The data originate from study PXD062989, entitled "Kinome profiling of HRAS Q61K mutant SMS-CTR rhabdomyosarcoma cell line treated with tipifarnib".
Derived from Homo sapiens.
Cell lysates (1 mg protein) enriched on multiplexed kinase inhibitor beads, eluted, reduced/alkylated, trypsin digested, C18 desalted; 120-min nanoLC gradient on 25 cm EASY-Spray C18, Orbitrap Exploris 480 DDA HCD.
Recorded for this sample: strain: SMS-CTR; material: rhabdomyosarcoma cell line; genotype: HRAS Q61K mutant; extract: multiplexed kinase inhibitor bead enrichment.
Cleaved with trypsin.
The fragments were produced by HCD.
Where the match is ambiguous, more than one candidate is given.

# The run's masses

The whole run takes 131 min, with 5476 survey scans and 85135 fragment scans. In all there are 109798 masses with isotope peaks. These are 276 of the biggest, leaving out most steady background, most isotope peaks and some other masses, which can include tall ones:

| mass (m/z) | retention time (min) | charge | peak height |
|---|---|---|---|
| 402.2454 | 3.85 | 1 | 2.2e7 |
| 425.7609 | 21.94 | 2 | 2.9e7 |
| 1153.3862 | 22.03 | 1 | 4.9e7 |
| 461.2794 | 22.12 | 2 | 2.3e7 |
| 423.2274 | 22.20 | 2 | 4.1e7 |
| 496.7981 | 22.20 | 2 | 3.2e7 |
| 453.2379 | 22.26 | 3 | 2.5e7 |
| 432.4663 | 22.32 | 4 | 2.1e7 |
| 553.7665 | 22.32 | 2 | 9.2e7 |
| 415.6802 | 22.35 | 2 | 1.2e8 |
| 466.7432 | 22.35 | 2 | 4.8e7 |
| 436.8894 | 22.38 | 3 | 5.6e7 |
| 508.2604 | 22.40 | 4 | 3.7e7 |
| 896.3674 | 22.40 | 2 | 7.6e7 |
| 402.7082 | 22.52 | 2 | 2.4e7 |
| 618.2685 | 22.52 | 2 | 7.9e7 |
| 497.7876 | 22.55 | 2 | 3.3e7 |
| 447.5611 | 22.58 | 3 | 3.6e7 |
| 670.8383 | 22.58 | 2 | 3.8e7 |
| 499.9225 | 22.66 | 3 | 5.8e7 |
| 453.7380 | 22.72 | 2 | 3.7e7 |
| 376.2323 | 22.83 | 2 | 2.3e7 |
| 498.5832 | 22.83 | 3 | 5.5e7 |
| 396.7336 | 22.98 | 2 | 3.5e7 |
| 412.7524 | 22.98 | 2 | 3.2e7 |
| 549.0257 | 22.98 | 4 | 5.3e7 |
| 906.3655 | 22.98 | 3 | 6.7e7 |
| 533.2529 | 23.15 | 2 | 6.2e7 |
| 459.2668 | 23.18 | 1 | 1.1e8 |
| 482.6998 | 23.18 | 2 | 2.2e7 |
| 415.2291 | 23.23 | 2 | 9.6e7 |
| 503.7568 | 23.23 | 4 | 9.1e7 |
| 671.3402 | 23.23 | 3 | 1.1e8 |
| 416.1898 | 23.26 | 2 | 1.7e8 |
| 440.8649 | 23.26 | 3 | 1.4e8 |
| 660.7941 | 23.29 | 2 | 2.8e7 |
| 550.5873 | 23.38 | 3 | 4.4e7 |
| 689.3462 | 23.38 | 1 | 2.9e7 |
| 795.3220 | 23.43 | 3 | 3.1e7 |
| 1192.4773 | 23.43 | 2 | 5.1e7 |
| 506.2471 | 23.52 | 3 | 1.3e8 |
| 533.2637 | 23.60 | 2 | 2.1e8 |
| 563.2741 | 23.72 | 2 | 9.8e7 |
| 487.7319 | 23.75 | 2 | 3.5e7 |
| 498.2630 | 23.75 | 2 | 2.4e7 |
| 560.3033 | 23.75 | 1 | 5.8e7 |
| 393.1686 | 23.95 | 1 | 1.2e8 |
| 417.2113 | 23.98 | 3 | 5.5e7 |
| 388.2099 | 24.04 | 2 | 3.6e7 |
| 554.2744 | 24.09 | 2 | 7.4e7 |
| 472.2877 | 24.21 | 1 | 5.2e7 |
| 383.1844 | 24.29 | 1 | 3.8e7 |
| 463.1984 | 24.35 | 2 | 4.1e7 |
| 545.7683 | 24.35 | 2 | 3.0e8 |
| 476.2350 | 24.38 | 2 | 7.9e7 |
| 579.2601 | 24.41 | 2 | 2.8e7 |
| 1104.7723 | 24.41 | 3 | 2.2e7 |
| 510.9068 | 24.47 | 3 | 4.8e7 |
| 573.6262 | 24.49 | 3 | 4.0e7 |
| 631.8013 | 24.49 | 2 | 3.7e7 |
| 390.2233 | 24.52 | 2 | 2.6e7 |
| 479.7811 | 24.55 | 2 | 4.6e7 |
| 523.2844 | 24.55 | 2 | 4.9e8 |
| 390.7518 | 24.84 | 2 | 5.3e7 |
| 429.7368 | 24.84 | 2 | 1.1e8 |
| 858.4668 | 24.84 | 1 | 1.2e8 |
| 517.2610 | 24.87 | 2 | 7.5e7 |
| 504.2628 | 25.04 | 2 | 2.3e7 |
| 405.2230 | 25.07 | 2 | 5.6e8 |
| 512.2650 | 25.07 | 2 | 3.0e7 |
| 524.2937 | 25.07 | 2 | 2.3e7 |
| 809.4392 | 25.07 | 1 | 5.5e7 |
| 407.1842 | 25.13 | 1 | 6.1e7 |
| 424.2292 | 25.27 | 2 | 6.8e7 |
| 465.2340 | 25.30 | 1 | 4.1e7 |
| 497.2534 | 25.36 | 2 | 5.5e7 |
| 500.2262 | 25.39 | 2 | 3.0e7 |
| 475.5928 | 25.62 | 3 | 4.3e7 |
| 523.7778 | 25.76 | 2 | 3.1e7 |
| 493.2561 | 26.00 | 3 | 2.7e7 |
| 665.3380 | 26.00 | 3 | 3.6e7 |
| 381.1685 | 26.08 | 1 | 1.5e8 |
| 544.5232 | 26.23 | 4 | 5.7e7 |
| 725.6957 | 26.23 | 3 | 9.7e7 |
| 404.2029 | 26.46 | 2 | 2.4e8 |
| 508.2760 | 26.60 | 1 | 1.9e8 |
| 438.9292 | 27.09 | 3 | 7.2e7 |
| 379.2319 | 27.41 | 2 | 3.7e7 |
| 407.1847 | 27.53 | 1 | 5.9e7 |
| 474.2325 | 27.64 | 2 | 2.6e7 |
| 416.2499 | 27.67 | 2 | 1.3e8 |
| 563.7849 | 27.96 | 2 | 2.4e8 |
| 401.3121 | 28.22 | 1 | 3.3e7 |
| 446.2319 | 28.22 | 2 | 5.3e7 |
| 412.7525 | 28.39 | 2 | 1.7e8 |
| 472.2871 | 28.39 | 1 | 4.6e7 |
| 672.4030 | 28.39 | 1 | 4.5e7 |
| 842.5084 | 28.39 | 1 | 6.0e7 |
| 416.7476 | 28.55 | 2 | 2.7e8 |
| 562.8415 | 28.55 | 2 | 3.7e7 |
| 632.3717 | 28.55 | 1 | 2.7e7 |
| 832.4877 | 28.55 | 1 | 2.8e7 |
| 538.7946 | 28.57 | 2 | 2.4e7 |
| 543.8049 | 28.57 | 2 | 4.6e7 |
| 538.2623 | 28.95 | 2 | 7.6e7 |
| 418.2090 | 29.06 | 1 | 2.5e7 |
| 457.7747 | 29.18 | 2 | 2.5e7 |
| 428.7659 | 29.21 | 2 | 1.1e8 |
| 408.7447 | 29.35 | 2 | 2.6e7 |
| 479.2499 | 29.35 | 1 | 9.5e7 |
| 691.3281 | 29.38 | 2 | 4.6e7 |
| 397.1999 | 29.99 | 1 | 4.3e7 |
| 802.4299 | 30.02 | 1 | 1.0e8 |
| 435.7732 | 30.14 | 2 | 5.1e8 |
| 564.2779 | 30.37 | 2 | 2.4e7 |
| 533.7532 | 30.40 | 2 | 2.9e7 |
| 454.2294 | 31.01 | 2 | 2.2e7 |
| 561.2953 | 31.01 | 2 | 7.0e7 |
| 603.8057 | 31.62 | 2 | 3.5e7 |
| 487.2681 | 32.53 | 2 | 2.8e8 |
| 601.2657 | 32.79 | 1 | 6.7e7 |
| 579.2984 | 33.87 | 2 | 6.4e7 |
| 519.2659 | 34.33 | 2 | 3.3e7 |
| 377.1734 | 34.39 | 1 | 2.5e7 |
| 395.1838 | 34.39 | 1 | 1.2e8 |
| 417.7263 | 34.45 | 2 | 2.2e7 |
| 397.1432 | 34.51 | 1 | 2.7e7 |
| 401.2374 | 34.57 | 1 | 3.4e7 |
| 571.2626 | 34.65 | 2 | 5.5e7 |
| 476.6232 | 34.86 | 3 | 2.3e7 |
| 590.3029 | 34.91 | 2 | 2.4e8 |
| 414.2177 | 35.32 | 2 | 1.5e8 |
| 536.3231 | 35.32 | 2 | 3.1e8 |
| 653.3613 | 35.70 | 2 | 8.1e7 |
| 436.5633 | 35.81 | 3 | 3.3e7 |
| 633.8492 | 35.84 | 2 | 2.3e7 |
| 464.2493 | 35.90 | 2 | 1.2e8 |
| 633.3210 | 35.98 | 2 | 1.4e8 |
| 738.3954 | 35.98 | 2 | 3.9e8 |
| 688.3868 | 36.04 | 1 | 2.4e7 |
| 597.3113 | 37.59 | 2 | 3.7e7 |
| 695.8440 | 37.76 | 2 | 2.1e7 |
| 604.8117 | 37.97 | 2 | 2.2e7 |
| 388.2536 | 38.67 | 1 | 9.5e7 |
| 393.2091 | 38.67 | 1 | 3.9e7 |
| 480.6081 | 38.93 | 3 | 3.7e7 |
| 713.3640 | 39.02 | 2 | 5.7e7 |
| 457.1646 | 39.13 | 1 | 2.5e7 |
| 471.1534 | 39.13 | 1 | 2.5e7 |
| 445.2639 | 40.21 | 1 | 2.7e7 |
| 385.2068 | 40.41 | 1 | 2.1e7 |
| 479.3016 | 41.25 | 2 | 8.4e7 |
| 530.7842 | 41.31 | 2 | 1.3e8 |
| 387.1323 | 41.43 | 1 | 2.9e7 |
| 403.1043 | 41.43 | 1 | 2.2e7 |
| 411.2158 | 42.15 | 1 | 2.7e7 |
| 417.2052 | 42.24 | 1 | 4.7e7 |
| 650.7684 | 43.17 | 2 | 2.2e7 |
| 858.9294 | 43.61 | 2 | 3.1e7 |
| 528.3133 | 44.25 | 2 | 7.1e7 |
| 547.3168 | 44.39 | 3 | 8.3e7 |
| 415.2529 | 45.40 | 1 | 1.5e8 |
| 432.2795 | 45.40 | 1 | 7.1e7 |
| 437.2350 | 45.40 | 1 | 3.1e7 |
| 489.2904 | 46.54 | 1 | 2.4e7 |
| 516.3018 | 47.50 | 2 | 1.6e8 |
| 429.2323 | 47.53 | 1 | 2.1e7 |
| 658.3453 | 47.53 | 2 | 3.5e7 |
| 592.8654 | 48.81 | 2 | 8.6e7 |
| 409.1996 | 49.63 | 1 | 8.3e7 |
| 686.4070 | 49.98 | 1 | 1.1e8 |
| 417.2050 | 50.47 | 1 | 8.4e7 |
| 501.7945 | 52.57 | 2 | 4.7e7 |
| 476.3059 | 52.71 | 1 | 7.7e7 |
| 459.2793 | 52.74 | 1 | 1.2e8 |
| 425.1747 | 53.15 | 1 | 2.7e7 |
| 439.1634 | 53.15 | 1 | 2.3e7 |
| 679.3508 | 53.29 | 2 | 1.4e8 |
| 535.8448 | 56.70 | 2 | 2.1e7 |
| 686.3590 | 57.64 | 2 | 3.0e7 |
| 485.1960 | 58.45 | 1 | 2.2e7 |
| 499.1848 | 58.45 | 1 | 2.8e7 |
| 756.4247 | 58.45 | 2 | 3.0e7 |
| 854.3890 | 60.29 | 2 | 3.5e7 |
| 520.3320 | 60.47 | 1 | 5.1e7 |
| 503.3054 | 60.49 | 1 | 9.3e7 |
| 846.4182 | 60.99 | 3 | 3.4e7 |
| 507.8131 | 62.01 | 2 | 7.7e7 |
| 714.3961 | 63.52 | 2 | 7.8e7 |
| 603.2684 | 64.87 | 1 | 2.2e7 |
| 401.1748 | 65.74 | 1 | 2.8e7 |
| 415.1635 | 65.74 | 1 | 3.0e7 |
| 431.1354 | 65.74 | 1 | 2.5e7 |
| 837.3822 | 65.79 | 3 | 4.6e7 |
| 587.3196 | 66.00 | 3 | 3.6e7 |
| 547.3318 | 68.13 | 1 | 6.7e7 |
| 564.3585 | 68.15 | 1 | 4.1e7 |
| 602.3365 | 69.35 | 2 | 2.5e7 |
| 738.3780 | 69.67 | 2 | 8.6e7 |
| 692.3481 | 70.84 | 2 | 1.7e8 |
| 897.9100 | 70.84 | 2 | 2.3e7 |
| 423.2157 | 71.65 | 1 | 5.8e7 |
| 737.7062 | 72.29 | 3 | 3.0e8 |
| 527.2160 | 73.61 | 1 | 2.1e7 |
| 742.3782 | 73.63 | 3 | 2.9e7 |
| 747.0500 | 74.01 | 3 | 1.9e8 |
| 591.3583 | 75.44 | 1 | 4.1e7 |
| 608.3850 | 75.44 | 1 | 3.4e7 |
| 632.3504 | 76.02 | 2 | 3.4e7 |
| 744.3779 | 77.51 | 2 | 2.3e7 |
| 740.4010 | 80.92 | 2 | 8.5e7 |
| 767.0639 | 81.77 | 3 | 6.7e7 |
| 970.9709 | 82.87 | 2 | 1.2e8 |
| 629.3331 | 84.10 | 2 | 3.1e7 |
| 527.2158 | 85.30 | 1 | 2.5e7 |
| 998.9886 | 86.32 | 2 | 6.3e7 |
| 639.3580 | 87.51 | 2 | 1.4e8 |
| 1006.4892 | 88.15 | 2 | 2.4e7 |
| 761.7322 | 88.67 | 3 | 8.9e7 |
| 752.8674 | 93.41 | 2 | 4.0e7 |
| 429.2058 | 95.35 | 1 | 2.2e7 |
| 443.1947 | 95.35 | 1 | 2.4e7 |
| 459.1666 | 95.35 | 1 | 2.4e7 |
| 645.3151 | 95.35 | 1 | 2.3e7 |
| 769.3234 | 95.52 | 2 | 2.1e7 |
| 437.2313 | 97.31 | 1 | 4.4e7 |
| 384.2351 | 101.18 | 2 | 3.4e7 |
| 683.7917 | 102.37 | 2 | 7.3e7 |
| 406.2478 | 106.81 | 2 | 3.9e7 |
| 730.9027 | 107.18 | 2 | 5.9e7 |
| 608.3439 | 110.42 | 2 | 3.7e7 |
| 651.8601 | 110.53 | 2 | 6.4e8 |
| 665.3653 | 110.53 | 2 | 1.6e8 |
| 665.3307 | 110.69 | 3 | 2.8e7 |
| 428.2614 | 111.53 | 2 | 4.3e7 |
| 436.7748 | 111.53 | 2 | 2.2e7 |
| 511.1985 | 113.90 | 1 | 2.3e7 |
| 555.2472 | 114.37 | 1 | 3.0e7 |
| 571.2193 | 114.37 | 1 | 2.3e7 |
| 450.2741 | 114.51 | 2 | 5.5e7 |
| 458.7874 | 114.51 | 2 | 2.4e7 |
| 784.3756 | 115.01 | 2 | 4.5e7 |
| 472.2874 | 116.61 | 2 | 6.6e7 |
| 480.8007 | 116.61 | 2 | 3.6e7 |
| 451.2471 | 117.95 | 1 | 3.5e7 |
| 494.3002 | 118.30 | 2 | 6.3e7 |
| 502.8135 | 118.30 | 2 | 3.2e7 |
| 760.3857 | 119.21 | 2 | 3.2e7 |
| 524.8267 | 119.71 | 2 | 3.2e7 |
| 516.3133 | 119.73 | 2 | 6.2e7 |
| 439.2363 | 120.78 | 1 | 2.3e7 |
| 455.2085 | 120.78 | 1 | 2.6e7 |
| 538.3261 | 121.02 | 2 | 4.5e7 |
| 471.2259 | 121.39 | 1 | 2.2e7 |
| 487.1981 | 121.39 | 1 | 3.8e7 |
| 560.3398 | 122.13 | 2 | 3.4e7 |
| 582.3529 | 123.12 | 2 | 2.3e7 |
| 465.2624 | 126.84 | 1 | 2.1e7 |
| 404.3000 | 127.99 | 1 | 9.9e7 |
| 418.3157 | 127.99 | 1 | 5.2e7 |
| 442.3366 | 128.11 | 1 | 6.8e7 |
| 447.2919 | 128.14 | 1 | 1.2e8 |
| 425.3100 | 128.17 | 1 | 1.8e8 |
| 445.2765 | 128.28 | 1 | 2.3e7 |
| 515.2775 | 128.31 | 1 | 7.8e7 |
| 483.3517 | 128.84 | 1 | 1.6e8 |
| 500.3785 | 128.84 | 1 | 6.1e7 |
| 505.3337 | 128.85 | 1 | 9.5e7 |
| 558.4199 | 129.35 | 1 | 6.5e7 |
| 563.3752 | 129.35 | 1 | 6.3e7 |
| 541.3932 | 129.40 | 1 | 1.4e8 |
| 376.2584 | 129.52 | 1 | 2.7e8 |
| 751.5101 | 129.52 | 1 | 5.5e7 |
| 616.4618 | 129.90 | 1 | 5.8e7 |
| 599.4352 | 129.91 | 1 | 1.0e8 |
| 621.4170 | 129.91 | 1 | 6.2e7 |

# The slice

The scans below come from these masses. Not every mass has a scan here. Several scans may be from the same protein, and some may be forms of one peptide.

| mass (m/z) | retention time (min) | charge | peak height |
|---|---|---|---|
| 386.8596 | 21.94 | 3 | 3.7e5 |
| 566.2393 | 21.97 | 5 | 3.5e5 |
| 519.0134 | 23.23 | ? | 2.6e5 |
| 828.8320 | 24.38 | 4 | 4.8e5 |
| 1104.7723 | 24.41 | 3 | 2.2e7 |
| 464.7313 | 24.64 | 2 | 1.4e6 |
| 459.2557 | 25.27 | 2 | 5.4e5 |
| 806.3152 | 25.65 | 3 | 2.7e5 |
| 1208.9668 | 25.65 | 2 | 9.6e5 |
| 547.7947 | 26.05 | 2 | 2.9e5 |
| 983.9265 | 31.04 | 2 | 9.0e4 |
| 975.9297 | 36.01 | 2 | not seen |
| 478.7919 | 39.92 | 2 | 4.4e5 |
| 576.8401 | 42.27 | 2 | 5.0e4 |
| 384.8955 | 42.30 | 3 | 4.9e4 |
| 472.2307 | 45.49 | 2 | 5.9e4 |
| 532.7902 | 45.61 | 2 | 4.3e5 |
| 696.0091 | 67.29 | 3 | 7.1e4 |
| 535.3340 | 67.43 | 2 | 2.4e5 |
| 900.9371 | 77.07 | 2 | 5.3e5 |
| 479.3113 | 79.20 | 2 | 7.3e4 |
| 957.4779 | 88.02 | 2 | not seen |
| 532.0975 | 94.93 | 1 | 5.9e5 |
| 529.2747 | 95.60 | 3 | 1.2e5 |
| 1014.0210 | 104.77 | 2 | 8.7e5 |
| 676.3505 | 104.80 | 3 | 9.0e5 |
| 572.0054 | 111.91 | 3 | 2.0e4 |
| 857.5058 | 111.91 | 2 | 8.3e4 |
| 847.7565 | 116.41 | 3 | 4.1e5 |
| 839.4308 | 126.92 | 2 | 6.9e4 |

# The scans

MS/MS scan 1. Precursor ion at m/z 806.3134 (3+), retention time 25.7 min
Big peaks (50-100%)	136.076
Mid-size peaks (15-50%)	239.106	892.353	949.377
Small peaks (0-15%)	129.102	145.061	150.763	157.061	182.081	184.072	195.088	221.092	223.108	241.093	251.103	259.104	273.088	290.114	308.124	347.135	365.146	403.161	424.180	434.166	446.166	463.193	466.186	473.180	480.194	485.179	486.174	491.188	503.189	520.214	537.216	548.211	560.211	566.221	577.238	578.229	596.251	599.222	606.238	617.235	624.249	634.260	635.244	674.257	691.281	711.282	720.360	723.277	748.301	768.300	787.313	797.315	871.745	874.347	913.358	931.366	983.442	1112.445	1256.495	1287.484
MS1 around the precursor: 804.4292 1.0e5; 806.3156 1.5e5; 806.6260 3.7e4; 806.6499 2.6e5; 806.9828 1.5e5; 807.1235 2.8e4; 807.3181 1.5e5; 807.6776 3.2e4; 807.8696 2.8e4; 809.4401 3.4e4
Assignments: [(182.081, "y_1"), (463.193, "y_4"), (520.214, "y_5"), (577.238, "y_6"), (634.260, "y_7"), (691.281, "y_8"), (748.301, "y_9"), (403.161, "y_10++"), (892.353, "y_11"), (949.377, "y_12"), (1112.445, "y_13"), (1256.495, "y_15"), (145.061, "b_2"), (308.124, "b_3"), (365.146, "b_4"), (566.221, "b_7"), (251.103, "y_2-H2O"), (787.313, "y_10-H2O"), (874.347, "y_11-H2O"), (931.366, "y_12-H2O"), (466.186, "y_12-H2O++"), (290.114, "b_3-H2O"), (347.135, "b_4-H2O"), (434.166, "b_5-H2O"), (491.188, "b_6-H2O"), (548.211, "b_7-H2O"), (635.244, "b_8-H2O"), (1287.484, "b_16-H2O"), (195.088, "internal GH"), (221.092, "internal YG"), (259.104, "internal GSGG"), (136.076, "Y immonium")]
First choice: GSYGSGGSSYGSGGGSYGSGGGGGGHGSY (confidence 99%)
Source protein: Keratin, type II cytoskeletal 1 (KRT1, P04264) (or a close relative), a common contaminant

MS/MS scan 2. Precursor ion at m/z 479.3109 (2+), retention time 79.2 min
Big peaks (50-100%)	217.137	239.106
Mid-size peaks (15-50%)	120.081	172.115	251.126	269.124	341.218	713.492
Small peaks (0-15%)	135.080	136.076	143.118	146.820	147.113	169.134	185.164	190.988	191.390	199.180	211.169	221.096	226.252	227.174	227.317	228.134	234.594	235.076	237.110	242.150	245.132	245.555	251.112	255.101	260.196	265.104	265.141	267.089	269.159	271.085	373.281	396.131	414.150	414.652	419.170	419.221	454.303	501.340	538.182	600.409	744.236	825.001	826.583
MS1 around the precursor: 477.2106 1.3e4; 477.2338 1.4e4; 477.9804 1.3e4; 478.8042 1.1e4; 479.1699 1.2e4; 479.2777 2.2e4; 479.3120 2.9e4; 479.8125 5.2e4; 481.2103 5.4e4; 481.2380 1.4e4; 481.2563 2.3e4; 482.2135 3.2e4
Assignments: [(147.113, "y_1"), (260.196, "y_2"), (373.281, "y_3"), (501.340, "y_4"), (600.409, "y_5"), (713.492, "y_6"), (826.583, "y_7"), (245.132, "b_2"), (217.137, "a_2"), (341.218, "internal LVQ"), (454.303, "internal ILVQ")]
First choice: MILVQILK (confidence 99%)
Source protein: Exportin-1 (XPO1, O14980)

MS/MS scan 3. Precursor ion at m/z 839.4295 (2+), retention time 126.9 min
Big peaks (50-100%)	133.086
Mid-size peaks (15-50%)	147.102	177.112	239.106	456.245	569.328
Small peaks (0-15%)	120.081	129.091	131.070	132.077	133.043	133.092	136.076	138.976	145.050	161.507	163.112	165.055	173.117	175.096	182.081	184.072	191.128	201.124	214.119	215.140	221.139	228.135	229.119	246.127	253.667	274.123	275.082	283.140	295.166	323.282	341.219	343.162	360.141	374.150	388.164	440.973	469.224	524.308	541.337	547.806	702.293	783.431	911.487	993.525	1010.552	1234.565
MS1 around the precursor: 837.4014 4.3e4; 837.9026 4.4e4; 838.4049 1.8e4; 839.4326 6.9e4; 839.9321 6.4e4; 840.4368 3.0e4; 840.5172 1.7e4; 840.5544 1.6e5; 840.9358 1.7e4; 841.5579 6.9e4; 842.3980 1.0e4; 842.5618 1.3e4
Assignments: [(182.081, "y_1"), (295.166, "y_2"), (229.119, "b_2"), (456.245, "b_4"), (569.328, "b_5"), (911.487, "b_8"), (1010.552, "b_9"), (993.525, "b_9-NH3"), (201.124, "a_2"), (541.337, "a_5"), (341.219, "internal INL"), (343.162, "internal DIN"), (374.150, "internal VNC[+57.0215]"), (388.164, "internal NC[+57.0215]L"), (133.043, "C(cam) immonium"), (136.076, "Y immonium")]
First choice: LDINLLDNVVNC[+57.0215]LY (confidence 99%)
Source protein: Exportin-1 (XPO1, O14980)

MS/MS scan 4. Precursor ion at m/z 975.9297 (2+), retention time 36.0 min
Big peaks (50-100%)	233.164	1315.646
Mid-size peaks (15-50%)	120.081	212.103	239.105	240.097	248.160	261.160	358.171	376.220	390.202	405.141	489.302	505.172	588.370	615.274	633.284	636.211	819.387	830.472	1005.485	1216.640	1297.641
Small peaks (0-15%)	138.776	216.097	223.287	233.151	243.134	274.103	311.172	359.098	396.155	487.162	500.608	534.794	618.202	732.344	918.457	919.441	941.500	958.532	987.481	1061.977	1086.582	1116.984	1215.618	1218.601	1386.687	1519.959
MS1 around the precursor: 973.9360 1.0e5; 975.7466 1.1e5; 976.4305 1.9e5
Assignments: [(358.171, "y_3"), (633.284, "y_6"), (732.344, "y_7"), (819.387, "y_8"), (918.457, "y_9"), (1005.485, "y_10"), (1218.601, "y_12"), (1315.646, "y_13"), (1386.687, "y_14"), (405.141, "b_4"), (636.211, "b_6"), (615.274, "y_6-H2O"), (987.481, "y_10-H2O"), (1297.641, "y_13-H2O"), (618.202, "b_6-H2O"), (274.103, "internal SGE"), (311.172, "internal PNV")]
First choice: MSGEC[+57.0215]APNVSVSVSTSHTT (confidence 99%)
Source protein: Keratin, type II cytoskeletal 1 (KRT1, P04264) (or a close relative), a common contaminant

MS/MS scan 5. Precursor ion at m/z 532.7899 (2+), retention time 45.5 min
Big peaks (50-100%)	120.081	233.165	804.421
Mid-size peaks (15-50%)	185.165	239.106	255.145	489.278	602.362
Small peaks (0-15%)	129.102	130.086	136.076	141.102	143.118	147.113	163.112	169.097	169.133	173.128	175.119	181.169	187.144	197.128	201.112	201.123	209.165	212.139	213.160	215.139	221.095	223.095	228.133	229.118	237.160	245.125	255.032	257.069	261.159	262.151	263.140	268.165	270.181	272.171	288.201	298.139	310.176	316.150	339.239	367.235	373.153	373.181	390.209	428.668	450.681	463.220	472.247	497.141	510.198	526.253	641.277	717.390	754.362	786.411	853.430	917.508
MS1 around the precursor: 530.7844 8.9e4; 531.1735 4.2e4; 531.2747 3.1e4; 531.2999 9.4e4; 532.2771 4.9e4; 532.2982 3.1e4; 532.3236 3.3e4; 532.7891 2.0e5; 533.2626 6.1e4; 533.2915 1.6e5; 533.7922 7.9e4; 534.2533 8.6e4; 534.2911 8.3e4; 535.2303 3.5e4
Assignments: [(175.119, "y_1"), (262.151, "y_2"), (390.209, "y_4"), (489.278, "y_5"), (602.362, "y_6"), (717.390, "y_7"), (804.421, "y_8"), (917.508, "y_9"), (261.159, "b_2"), (463.220, "b_4"), (245.125, "y_2-NH3"), (373.181, "y_4-NH3"), (472.247, "y_5-NH3"), (786.411, "y_8-H2O"), (233.165, "a_2"), (173.128, "internal IS-CO"), (185.165, "internal IV-CO"), (201.123, "internal IS"), (213.160, "internal IV"), (228.133, "internal VGA"), (229.118, "internal DI"), (270.181, "internal IVG"), (298.139, "internal ISD-H2O"), (316.150, "internal ISD"), (120.081, "F immonium")]
First choice: FISDIVGASR (confidence 99%)
Source protein: Exportin-1 (XPO1, O14980)

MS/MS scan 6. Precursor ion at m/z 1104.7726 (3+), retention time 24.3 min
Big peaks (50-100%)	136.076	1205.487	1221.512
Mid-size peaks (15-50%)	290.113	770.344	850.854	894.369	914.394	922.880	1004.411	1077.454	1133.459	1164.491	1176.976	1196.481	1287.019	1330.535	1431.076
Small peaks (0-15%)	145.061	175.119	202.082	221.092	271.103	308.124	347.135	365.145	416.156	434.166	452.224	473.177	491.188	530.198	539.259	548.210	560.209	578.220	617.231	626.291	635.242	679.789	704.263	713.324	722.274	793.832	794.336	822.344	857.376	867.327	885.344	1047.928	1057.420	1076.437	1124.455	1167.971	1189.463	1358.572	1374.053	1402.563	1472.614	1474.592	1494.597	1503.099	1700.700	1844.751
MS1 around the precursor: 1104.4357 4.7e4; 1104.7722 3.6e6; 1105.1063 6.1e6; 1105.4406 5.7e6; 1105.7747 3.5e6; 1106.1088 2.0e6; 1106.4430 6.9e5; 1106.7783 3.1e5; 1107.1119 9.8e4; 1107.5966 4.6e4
Relative to scan 1, the neutral mass is about 895.38 Da heavier. The peaks in common include that scan's b_2, b_3 and b_4. Moved by the same mass, divided by the ion's charge: that scan's y_1 to 1077.454 (y_11 here), y_4 to 1358.572 (y_14 here), y_6 to 1472.614 (y_16 here), y_10++ to 850.854 (y_20++ here), y_12 to 1844.751 (y_22 here).
Assignments: [(175.119, "y_1"), (452.224, "y_4"), (539.259, "y_5"), (626.291, "y_6"), (713.324, "y_7"), (770.344, "y_8"), (857.376, "y_9"), (914.394, "y_10"), (1077.454, "y_11"), (1164.491, "y_12"), (1221.512, "y_13"), (1358.572, "y_14"), (679.789, "y_14++"), (1472.614, "y_16"), (793.832, "y_18++"), (822.344, "y_19++"), (1700.700, "y_20"), (850.854, "y_20++"), (894.369, "y_21++"), (1844.751, "y_22"), (922.880, "y_22++"), (1004.411, "y_23++"), (1047.928, "y_24++"), (1076.437, "y_25++"), (1133.459, "y_27++"), (1176.976, "y_28++"), (1205.487, "y_29++"), (1287.019, "y_30++"), (1330.535, "y_31++"), (1374.053, "y_32++"), (1402.563, "y_33++"), (1474.592, "y_35++"), (1503.099, "y_36++"), (145.061, "b_2"), (308.124, "b_3"), (365.145, "b_4"), (1124.455, "y_27-H2O++"), (1167.971, "y_28-H2O++"), (1196.481, "y_29-H2O++"), (1494.597, "y_36-NH3++"), (290.113, "b_3-H2O"), (347.135, "b_4-H2O"), (434.166, "b_5-H2O"), (491.188, "b_6-H2O"), (548.210, "b_7-H2O"), (635.242, "b_8-H2O"), (722.274, "b_9-H2O"), (885.344, "b_10-H2O"), (202.082, "internal GSG"), (221.092, "internal YG"), (136.076, "Y immonium"), (794.336, "y_18++ M+1")]
First choice: GSYGSGGSSYGSGGGSYGSGGGGGGHGSYGSGSSSGGYR (confidence 99%)
Source protein: Keratin, type II cytoskeletal 1 (KRT1, P04264) (or a close relative), a common contaminant

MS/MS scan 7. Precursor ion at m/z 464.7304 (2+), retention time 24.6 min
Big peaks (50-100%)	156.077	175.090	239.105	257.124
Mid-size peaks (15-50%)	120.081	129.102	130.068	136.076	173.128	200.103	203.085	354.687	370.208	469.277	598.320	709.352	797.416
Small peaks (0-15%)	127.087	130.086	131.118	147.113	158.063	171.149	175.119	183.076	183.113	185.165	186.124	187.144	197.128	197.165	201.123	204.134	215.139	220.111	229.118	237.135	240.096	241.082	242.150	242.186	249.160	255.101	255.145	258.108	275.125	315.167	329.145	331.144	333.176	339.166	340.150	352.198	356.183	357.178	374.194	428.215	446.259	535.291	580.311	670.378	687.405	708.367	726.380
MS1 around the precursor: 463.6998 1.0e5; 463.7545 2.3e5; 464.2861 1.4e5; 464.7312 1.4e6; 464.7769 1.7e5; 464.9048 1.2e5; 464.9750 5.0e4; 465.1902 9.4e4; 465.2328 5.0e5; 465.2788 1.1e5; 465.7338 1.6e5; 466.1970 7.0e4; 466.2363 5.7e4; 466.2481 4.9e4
Assignments: [(156.077, "y_1"), (257.124, "y_2"), (370.208, "y_3"), (469.277, "y_4"), (598.320, "y_5"), (726.380, "y_6"), (797.416, "y_7"), (203.085, "b_2"), (331.144, "b_3"), (352.198, "y_3-H2O"), (580.311, "y_5-H2O"), (708.367, "y_6-H2O"), (709.352, "y_6-NH3"), (354.687, "y_6-H2O++"), (175.090, "a_2"), (187.144, "internal LT-CO"), (197.128, "internal LT-H2O"), (200.103, "internal AQ"), (201.123, "internal EV-CO"), (215.139, "internal LT"), (229.118, "internal EV"), (240.096, "internal QE-H2O"), (258.108, "internal QE"), (329.145, "internal AQE"), (339.166, "internal QEV-H2O"), (357.178, "internal QEV"), (428.215, "internal AQEV")]
First choice: MAQEVLTH (confidence 99%)
Source protein: Exportin-1 (XPO1, O14980)

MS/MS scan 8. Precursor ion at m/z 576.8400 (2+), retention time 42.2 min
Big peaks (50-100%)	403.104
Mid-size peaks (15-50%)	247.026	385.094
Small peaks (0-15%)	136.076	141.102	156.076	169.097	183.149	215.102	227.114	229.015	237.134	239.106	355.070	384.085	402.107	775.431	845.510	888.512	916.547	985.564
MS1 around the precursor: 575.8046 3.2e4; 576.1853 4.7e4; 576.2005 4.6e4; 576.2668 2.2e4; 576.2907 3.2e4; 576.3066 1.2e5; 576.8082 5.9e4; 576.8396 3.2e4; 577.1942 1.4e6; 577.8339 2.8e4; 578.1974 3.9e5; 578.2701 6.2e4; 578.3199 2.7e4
Assignments: [(845.510, "y_7"), (916.547, "y_8"), (237.134, "b_2")]
First choice: VHATLETLLR (confidence 55%)
Source protein: Exportin-1 (XPO1, O14980), if the peptide is right

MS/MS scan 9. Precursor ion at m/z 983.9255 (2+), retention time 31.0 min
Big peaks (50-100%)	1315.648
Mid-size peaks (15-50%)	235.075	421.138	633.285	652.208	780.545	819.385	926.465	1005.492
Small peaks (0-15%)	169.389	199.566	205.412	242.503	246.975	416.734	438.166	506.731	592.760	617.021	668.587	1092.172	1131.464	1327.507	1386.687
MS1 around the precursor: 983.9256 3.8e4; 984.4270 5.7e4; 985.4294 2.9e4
Compared with scan 4, this peptide measures about 15.99 Da heavier. Recurring here: scan 4's y_6, y_8, y_10, y_13 and y_14. Moved by the same mass: that scan's b_4 to 421.138, b_6 to 652.208.
Assignments: [(633.285, "y_6"), (819.385, "y_8"), (1005.492, "y_10"), (1315.648, "y_13"), (1386.687, "y_14"), (235.075, "b_2"), (421.138, "b_4"), (652.208, "b_6")]
First choice: M[+15.9949]SGEC[+57.0215]APNVSVSVSTSHTT (confidence 90%)
Source protein: Keratin, type II cytoskeletal 1 (KRT1, P04264) (or a close relative), a common contaminant

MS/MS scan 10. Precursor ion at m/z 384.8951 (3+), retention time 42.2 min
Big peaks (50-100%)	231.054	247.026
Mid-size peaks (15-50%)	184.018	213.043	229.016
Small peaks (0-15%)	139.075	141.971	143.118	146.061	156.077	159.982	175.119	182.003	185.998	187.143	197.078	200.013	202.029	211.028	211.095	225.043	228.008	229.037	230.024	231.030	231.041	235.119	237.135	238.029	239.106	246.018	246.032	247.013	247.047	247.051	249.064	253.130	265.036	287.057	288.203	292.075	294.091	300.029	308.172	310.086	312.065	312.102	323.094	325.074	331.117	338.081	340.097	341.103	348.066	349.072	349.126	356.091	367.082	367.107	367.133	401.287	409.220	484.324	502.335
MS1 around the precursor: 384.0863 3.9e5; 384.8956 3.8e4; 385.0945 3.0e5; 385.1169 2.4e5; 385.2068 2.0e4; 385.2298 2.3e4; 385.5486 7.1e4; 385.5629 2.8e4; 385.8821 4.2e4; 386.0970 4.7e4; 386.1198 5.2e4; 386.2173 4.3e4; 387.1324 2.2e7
Assignments: [(175.119, "y_1"), (288.203, "y_2"), (401.287, "y_3"), (502.335, "y_4"), (237.135, "b_2"), (308.172, "b_3"), (409.220, "b_4"), (484.324, "y_4-H2O")]
First choice: VHATLETLLR (confidence 80%)
Source protein: Exportin-1 (XPO1, O14980), if the peptide is right

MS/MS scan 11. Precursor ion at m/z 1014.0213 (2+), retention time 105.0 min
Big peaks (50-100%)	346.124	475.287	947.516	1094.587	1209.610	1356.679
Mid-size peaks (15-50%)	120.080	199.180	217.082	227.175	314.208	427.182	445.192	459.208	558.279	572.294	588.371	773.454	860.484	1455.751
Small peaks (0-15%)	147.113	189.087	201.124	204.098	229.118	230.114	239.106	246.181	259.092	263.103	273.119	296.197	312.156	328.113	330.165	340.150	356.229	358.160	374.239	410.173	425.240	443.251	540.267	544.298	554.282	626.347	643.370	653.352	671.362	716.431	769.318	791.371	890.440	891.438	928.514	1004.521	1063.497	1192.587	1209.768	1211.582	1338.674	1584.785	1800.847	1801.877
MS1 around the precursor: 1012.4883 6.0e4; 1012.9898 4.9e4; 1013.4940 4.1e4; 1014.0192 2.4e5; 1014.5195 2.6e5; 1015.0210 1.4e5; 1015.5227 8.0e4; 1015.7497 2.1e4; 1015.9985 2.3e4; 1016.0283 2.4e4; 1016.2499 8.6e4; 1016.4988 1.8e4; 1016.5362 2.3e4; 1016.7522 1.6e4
Assignments: [(147.113, "y_1"), (246.181, "y_2"), (374.239, "y_3"), (475.287, "y_4"), (588.371, "y_5"), (716.431, "y_6"), (773.454, "y_7"), (860.484, "y_8"), (947.516, "y_9"), (1094.587, "y_10"), (1209.610, "y_11"), (1356.679, "y_12"), (1455.751, "y_13"), (1584.785, "y_14"), (227.175, "b_2"), (314.208, "b_3"), (443.251, "b_4"), (572.294, "b_5"), (671.362, "b_6"), (356.229, "y_3-H2O"), (1192.587, "y_11-NH3"), (1338.674, "y_12-H2O"), (296.197, "b_3-H2O"), (425.240, "b_4-H2O"), (554.282, "b_5-H2O"), (653.352, "b_6-H2O"), (199.180, "a_2"), (544.298, "a_5"), (643.370, "a_6"), (189.087, "internal SE-CO"), (201.124, "internal LS"), (217.082, "internal SE"), (229.118, "internal EV"), (230.114, "internal TQ"), (259.092, "internal EE"), (263.103, "internal FD"), (273.119, "internal SGQ"), (312.156, "internal LSE-H2O"), (328.113, "internal SEE-H2O"), (330.165, "internal LSE"), (340.150, "internal EEV-H2O"), (346.124, "internal SEE"), (358.160, "internal EEV"), (410.173, "internal FDF"), (445.192, "internal SEEV"), (459.208, "internal LSEE"), (120.080, "F immonium")]
First choice: LLSEEVFDFSSGQITQVK (confidence 99%)
Source protein: Exportin-1 (XPO1, O14980)

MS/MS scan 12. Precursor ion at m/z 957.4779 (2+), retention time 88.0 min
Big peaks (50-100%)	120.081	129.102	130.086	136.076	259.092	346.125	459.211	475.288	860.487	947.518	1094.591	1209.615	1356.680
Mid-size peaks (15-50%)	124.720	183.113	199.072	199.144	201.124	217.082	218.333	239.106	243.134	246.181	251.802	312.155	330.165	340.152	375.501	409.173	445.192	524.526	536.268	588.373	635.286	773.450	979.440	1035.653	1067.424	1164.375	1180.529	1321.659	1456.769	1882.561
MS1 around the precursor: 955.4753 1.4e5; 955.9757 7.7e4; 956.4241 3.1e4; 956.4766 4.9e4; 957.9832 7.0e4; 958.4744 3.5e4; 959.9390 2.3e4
Compared with scan 11, this peptide measures about 113.09 Da lighter. Recurring here: scan 11's y_4, y_5, y_7, y_8, y_9, y_10, y_11 and y_12. Shifted by that mass: that scan's b_3 to 201.124 (b_2 here), b_4 to 330.165 (b_3 here), b_5 to 459.211 (b_4 here).
Assignments: [(246.181, "y_2"), (475.288, "y_4"), (588.373, "y_5"), (773.450, "y_7"), (860.487, "y_8"), (947.518, "y_9"), (1094.591, "y_10"), (1209.615, "y_11"), (1356.680, "y_12"), (201.124, "b_2"), (330.165, "b_3"), (459.211, "b_4"), (129.102, "y_1-H2O"), (130.086, "y_1-NH3"), (183.113, "b_2-H2O"), (312.155, "b_3-H2O"), (1180.529, "b_11-H2O"), (199.072, "internal SE-H2O"), (217.082, "internal SE"), (259.092, "internal EE"), (346.125, "internal SEE"), (445.192, "internal SEEV"), (120.081, "F immonium")]
First choice: LSEEVFDFSSGQITQVK (confidence 99%)
Source protein: Exportin-1 (XPO1, O14980)

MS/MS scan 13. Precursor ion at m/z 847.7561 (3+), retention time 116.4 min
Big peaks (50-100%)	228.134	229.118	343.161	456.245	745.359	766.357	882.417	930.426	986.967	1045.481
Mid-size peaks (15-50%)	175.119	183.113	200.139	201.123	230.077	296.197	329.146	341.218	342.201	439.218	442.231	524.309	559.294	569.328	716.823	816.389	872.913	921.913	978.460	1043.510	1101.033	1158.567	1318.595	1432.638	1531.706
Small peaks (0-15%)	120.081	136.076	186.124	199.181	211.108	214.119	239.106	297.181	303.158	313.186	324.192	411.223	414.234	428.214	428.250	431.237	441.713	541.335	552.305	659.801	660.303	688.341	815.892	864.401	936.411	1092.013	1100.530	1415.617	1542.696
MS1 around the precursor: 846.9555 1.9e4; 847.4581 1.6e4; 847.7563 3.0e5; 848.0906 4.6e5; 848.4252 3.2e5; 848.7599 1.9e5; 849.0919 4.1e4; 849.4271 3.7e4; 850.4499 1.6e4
Compared with scan 3, the neutral mass is about 863.40 Da heavier. The peaks in common include that scan's b_2, b_4 and b_5. Moved by the same mass: that scan's y_1 to 1045.481 (y_9 here), y_2 to 1158.567 (y_10 here).
Assignments: [(175.119, "y_1"), (431.237, "y_3"), (559.294, "y_5"), (688.341, "y_6"), (745.359, "y_7"), (882.417, "y_8"), (441.713, "y_8++"), (1045.481, "y_9"), (1158.567, "y_10"), (1318.595, "y_11"), (659.801, "y_11++"), (1432.638, "y_12"), (716.823, "y_12++"), (1531.706, "y_13"), (766.357, "y_13++"), (815.892, "y_14++"), (872.913, "y_15++"), (930.426, "y_16++"), (986.967, "y_17++"), (1043.510, "y_18++"), (1100.530, "y_19++"), (229.118, "b_2"), (342.201, "b_3"), (456.245, "b_4"), (569.328, "b_5"), (864.401, "y_8-H2O"), (1415.617, "y_12-NH3"), (921.913, "y_16-NH3++"), (978.460, "y_17-NH3++"), (1092.013, "y_19-NH3++"), (211.108, "b_2-H2O"), (324.192, "b_3-H2O"), (439.218, "b_4-NH3"), (552.305, "b_5-NH3"), (201.123, "a_2"), (428.250, "a_4"), (541.335, "a_5"), (186.124, "internal NV-CO"), (200.139, "internal IN-CO"), (214.119, "internal NV"), (228.134, "internal IN"), (230.077, "internal DN"), (313.186, "internal NVV"), (329.146, "internal DNV"), (341.218, "internal INL"), (343.161, "internal DIN"), (428.214, "internal DNVV"), (442.231, "internal LDNV"), (136.076, "Y immonium"), (660.303, "y_11++ M+1"), (816.389, "y_14++ M+1"), (1101.033, "y_19++ M+1")]
First choice: LDINLLDNVVNC[+57.0215]LYHGEGAQQR (confidence 99%)
Source protein: Exportin-1 (XPO1, O14980)

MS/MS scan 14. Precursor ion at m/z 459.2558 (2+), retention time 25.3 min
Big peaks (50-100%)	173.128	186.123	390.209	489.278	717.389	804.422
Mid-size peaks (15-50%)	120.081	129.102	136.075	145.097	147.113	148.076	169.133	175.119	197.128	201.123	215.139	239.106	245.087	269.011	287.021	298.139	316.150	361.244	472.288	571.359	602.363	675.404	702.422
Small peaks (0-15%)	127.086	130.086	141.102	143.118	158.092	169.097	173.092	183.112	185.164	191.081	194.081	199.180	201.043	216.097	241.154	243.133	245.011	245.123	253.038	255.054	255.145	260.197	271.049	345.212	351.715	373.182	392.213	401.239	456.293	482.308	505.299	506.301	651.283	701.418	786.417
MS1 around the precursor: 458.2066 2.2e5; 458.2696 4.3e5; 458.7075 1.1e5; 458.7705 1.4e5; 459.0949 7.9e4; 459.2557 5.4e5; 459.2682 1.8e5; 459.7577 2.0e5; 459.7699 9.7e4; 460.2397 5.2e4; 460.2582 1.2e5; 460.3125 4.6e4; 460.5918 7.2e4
Relative to scan 5, the neutral mass is about 147.07 Da lighter. The peaks in common include that scan's y_1, y_4, y_5, y_6, y_7 and y_8. Shifted by that mass: that scan's b_4 to 316.150 (b_3 here).
Assignments: [(175.119, "y_1"), (390.209, "y_4"), (489.278, "y_5"), (602.363, "y_6"), (717.389, "y_7"), (804.422, "y_8"), (201.123, "b_2"), (316.150, "b_3"), (158.092, "y_1-NH3"), (245.123, "y_2-NH3"), (373.182, "y_4-NH3"), (786.417, "y_8-H2O"), (183.112, "b_2-H2O"), (298.139, "b_3-H2O"), (173.128, "a_2"), (216.097, "internal GAS")]
First choice: ISDIVGASR (confidence 99%)
Source protein: Exportin-1 (XPO1, O14980)

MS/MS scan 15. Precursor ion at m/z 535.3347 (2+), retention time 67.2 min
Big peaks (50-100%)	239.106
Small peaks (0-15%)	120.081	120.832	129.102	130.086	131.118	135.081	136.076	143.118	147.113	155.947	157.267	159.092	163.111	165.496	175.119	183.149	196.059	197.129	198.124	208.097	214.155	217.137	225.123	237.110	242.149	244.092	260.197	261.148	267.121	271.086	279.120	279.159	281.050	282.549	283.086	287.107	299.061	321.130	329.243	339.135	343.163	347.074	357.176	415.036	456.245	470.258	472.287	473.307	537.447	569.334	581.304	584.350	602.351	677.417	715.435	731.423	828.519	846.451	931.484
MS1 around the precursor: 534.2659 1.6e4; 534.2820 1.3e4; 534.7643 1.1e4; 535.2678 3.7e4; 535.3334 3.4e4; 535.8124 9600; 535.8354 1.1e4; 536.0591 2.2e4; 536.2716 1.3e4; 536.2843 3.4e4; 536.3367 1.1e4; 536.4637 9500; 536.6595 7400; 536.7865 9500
Assignments: [(147.113, "y_1"), (260.197, "y_2"), (473.307, "y_4"), (602.351, "y_5"), (715.435, "y_6"), (828.519, "y_7"), (242.149, "b_2"), (129.102, "y_1-H2O"), (130.086, "y_1-NH3"), (225.123, "b_2-NH3"), (214.155, "a_2")]
First choice: LQILENVIK (confidence 99%)
Source protein: Exportin-1 (XPO1, O14980)

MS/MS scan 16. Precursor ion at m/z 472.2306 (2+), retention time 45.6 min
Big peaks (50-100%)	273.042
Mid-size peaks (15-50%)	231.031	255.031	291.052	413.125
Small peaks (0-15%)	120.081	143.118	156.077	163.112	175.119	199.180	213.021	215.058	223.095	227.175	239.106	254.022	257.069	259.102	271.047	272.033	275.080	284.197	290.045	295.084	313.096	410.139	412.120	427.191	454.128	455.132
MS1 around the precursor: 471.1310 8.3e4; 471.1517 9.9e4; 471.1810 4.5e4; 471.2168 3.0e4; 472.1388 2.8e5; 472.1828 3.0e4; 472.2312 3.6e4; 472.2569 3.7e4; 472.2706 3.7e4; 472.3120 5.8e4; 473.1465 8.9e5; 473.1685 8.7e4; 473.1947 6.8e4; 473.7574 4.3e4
Assignments: none made
First choice: not identified

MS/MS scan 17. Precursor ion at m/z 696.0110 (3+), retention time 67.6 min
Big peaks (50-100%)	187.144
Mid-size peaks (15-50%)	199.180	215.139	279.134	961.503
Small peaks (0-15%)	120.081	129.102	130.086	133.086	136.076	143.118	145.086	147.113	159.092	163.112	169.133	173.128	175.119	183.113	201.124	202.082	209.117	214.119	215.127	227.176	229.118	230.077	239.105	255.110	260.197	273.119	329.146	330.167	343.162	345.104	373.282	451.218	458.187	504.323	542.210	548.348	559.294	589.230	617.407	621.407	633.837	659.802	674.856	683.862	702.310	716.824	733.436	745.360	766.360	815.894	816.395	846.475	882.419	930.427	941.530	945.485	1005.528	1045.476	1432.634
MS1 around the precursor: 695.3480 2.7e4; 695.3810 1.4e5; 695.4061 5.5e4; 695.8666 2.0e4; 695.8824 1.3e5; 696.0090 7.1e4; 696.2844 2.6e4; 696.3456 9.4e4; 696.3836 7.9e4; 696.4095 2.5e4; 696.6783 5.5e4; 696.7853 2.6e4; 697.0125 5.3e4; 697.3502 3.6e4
Against scan 13, this peptide measures about 455.24 Da lighter. The peaks in common include scan 13's y_8, y_9, y_11++, y_12, y_12++, y_13++, y_14++ and y_16++.
Assignments: [(175.119, "y_1"), (559.294, "y_5"), (745.360, "y_7"), (882.419, "y_8"), (1045.476, "y_9"), (659.802, "y_11++"), (1432.634, "y_12"), (716.824, "y_12++"), (766.360, "y_13++"), (815.894, "y_14++"), (930.427, "y_16++"), (227.176, "b_2"), (199.180, "a_2"), (329.146, "internal DNV"), (343.162, "internal LDN"), (136.076, "Y immonium"), (816.395, "y_14++ M+1")]
First choice: LLDNVVNC[+57.0215]LYHGEGAQQR (confidence 99%)
Source protein: Exportin-1 (XPO1, O14980)

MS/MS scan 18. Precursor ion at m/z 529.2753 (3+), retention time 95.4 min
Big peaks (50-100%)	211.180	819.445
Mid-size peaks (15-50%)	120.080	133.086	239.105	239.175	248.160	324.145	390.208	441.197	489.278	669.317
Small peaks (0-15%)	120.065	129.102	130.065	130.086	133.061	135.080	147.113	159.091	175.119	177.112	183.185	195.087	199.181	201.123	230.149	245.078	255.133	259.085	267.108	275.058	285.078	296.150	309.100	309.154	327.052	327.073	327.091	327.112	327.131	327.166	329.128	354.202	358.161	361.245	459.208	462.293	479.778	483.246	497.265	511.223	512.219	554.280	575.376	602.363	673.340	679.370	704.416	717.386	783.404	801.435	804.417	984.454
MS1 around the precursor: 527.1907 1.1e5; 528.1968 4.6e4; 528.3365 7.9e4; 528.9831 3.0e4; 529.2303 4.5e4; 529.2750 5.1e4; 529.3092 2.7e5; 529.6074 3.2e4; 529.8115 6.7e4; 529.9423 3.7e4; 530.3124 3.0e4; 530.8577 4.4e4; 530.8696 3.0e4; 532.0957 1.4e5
Relative to scan 5, the neutral mass is about 521.24 Da heavier. The peaks in common include that scan's y_1, y_4, y_5, y_6, y_7 and y_8. Shifted by that mass: scan 5's b_4 to 984.454 (b_8 here).
Assignments: [(175.119, "y_1"), (390.208, "y_4"), (489.278, "y_5"), (602.363, "y_6"), (717.386, "y_7"), (804.417, "y_8"), (324.145, "b_2"), (669.317, "b_5"), (984.454, "b_8"), (296.150, "a_2"), (120.080, "F immonium"), (159.091, "W immonium")]
First choice: HWPTFISDIVGASR (confidence 99%)
Source protein: Exportin-1 (XPO1, O14980)

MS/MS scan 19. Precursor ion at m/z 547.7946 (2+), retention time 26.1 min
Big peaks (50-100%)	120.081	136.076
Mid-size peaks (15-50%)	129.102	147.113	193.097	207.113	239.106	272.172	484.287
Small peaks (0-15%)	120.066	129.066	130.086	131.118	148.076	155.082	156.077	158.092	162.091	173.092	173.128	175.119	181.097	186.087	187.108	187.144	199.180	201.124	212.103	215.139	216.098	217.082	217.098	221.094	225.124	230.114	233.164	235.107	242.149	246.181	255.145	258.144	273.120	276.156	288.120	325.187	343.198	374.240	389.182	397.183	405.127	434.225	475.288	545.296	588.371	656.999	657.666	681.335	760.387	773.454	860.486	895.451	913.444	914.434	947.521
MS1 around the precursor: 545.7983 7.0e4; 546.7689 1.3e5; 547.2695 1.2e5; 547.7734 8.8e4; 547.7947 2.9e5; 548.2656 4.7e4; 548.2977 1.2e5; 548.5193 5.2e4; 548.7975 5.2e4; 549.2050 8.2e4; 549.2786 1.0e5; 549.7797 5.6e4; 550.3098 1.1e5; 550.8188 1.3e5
Relative to scan 12, the neutral mass is about 819.37 Da lighter. Recurring here: scan 12's y_2, y_4, y_5, y_7, y_8 and y_9.
Assignments: [(147.113, "y_1"), (246.181, "y_2"), (374.240, "y_3"), (475.288, "y_4"), (588.371, "y_5"), (773.454, "y_7"), (860.486, "y_8"), (947.521, "y_9"), (235.107, "b_2"), (129.102, "y_1-H2O"), (130.086, "y_1-NH3"), (217.098, "b_2-H2O"), (207.113, "a_2"), (273.120, "internal SGQ"), (325.187, "internal QIT-H2O"), (343.198, "internal QIT"), (120.081, "F immonium")]
First choice: FSSGQITQVK (confidence 99%)
Source protein: Exportin-1 (XPO1, O14980)

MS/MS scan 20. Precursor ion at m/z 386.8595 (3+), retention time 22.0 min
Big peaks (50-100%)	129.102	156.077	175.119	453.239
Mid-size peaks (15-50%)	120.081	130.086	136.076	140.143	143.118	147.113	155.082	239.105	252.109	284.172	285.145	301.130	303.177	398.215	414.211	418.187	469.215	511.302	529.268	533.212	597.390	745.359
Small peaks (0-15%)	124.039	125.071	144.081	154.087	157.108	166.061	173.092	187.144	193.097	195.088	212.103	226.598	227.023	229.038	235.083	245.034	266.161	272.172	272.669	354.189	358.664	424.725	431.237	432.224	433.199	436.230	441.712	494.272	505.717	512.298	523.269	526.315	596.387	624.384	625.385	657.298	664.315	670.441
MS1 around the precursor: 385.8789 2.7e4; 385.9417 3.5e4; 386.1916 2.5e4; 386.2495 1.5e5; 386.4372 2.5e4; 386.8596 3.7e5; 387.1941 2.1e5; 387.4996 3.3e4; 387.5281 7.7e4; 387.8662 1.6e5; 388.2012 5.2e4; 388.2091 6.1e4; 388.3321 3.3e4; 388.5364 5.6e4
Against scan 13, the neutral mass is about 1382.69 Da lighter. Recurring here: scan 13's y_1, y_3, y_7 and y_8++.
Assignments: [(175.119, "y_1"), (303.177, "y_2"), (431.237, "y_3"), (745.359, "y_7"), (441.712, "y_8++"), (414.211, "b_3"), (657.298, "b_6"), (157.108, "y_1-H2O"), (433.199, "y_8-NH3++"), (136.076, "Y immonium")]
First choice: LYHGEGAQQR (confidence 99%)
Source protein: Exportin-1 (XPO1, O14980)

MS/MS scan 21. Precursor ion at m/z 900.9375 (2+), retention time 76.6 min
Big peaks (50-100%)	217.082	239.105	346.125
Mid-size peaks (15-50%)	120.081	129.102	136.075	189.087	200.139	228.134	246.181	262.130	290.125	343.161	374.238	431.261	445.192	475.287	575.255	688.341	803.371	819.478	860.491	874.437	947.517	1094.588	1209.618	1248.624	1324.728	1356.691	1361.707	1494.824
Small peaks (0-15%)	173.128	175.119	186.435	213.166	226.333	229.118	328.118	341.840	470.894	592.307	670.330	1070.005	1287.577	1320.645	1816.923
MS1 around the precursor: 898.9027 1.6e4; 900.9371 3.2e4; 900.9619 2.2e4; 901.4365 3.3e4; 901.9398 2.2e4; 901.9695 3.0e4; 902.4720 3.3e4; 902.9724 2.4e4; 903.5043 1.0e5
Compared with scan 12, the neutral mass is about 113.08 Da lighter. Recurring here: scan 12's y_2, y_4, y_8, y_9, y_10, y_11 and y_12. Moved by the same mass: that scan's b_3 to 217.082 (b_2 here), b_4 to 346.125 (b_3 here).
Assignments: [(246.181, "y_2"), (374.238, "y_3"), (475.287, "y_4"), (860.491, "y_8"), (947.517, "y_9"), (1094.588, "y_10"), (1209.618, "y_11"), (1356.691, "y_12"), (217.082, "b_2"), (346.125, "b_3"), (445.192, "b_4"), (129.102, "y_1-H2O"), (670.330, "y_12-NH3++"), (328.118, "b_3-H2O"), (189.087, "a_2"), (120.081, "F immonium")]
First choice: SEEVFDFSSGQITQVK (confidence 99%)
Source protein: Exportin-1 (XPO1, O14980)

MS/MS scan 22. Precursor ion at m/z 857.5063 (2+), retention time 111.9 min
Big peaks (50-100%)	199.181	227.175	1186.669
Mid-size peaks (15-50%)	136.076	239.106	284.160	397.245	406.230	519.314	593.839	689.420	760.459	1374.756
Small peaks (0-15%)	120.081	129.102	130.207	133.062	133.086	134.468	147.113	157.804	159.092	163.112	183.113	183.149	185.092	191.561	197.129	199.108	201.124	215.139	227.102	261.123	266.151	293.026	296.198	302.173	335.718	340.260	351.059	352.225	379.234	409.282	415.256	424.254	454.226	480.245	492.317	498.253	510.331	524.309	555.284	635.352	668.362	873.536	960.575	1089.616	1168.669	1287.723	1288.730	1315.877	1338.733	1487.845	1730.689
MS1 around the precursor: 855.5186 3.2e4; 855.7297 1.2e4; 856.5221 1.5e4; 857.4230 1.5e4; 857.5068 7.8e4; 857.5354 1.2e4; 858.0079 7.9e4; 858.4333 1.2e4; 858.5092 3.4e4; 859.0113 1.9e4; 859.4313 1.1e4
Assignments: [(147.113, "y_1"), (406.230, "y_4"), (519.314, "y_5"), (689.420, "y_7"), (760.459, "y_8"), (873.536, "y_9"), (960.575, "y_10"), (1089.616, "y_11"), (1186.669, "y_12"), (593.839, "y_12++"), (1287.723, "y_13"), (1374.756, "y_14"), (1487.845, "y_15"), (227.175, "b_2"), (340.260, "b_3"), (129.102, "y_1-H2O"), (1168.669, "y_12-H2O"), (635.352, "y_13-H2O++"), (409.282, "b_4-H2O"), (510.331, "b_5-H2O"), (199.181, "a_2"), (183.113, "internal IS-H2O"), (199.108, "internal TP"), (201.124, "internal IS"), (227.102, "internal PE"), (284.160, "internal IST-H2O"), (302.173, "internal IST"), (415.256, "internal LIST"), (1288.730, "y_13 M+1")]
First choice: ILISTPESLAGILGTTK (confidence 99%)
Source protein: Melanoma-associated antigen D1 (MAGED1, Q9Y5V3)

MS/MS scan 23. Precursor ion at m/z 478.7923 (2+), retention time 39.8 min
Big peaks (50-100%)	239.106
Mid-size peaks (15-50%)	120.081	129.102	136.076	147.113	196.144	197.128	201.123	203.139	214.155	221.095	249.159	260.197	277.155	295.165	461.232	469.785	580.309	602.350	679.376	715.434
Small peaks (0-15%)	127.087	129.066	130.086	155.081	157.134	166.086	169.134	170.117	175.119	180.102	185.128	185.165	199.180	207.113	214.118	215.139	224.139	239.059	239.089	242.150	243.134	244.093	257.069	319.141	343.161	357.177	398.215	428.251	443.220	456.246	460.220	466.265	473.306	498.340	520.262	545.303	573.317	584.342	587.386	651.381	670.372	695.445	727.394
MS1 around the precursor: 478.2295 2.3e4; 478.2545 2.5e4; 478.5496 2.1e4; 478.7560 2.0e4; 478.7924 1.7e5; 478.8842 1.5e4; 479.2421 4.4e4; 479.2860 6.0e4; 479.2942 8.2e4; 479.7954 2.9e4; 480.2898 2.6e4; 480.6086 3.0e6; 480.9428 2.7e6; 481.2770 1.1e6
Relative to scan 15, the neutral mass is about 113.08 Da lighter. The peaks in common include that scan's y_1, y_2, y_4, y_5 and y_6.
Assignments: [(147.113, "y_1"), (260.197, "y_2"), (473.306, "y_4"), (602.350, "y_5"), (715.434, "y_6"), (242.150, "b_2"), (129.102, "y_1-H2O"), (130.086, "y_1-NH3"), (584.342, "y_5-H2O"), (224.139, "b_2-H2O"), (466.265, "b_4-H2O"), (580.309, "b_5-H2O"), (679.376, "b_6-H2O"), (214.155, "a_2"), (469.785, "parent-H2O++"), (343.161, "internal ENV"), (357.177, "internal LEN"), (456.246, "internal LENV")]
First choice: QILENVIK (confidence 99%)
Source protein: Exportin-1 (XPO1, O14980)

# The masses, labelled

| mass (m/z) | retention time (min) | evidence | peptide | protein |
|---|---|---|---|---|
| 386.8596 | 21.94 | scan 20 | LYHGEGAQQR | XPO1 |
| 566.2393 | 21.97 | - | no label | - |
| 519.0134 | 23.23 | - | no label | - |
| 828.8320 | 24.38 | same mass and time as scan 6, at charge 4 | GSYGSGGSSYGSGGGSYGSGGGGGGHGSYGSGSSSGGYR | KRT1 (or a close relative), a contaminant |
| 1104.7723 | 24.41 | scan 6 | GSYGSGGSSYGSGGGSYGSGGGGGGHGSYGSGSSSGGYR | KRT1 (or a close relative), a contaminant |
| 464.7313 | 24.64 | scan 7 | MAQEVLTH | XPO1 |
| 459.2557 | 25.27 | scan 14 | ISDIVGASR | XPO1 |
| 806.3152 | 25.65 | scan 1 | GSYGSGGSSYGSGGGSYGSGGGGGGHGSY | KRT1 (or a close relative), a contaminant |
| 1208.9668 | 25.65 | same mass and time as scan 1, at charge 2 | GSYGSGGSSYGSGGGSYGSGGGGGGHGSY | KRT1 (or a close relative), a contaminant |
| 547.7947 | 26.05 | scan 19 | FSSGQITQVK | XPO1 |
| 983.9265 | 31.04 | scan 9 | M[+15.9949]SGEC[+57.0215]APNVSVSVSTSHTT | KRT1 (or a close relative), a contaminant |
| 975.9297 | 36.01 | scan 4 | MSGEC[+57.0215]APNVSVSVSTSHTT | KRT1 (or a close relative), a contaminant |
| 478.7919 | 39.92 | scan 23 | QILENVIK | XPO1 |
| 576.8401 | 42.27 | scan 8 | VHATLETLLR (uncertain) | XPO1, if the peptide is right |
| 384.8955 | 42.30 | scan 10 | VHATLETLLR (uncertain) | XPO1, if the peptide is right |
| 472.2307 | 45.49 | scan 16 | no label | - |
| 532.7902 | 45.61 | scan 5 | FISDIVGASR | XPO1 |
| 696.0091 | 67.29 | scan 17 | LLDNVVNC[+57.0215]LYHGEGAQQR | XPO1 |
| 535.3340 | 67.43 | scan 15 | LQILENVIK | XPO1 |
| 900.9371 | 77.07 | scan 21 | SEEVFDFSSGQITQVK | XPO1 |
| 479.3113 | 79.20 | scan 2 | MILVQILK | XPO1 |
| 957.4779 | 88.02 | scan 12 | LSEEVFDFSSGQITQVK | XPO1 |
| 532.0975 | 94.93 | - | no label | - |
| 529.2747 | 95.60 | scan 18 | HWPTFISDIVGASR | XPO1 |
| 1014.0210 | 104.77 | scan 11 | LLSEEVFDFSSGQITQVK | XPO1 |
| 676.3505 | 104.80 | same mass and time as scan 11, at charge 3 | LLSEEVFDFSSGQITQVK | XPO1 |
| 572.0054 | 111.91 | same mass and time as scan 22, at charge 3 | ILISTPESLAGILGTTK | MAGED1 |
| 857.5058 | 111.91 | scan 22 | ILISTPESLAGILGTTK | MAGED1 |
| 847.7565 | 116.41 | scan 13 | LDINLLDNVVNC[+57.0215]LYHGEGAQQR | XPO1 |
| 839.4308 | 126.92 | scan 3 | LDINLLDNVVNC[+57.0215]LY | XPO1 |

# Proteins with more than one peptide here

- Scans 1, 4, 6 and 9: 3 peptides of Keratin, type II cytoskeletal 1 (KRT1, P04264), a common contaminant. These scans cover residues 493-511 and 550-588 of its 644 residues.
- Scans 2, 3, 5, 7, 11, 12, 13, 14, 15, 17, 18, 19, 20, 21 and 23: 15 peptides of Exportin-1 (XPO1, O14980). These scans cover residues 23-52, 80-88, 132-139, 145-158 and 173-190 of its 1071 residues. Scans 8 and 10 may belong here too.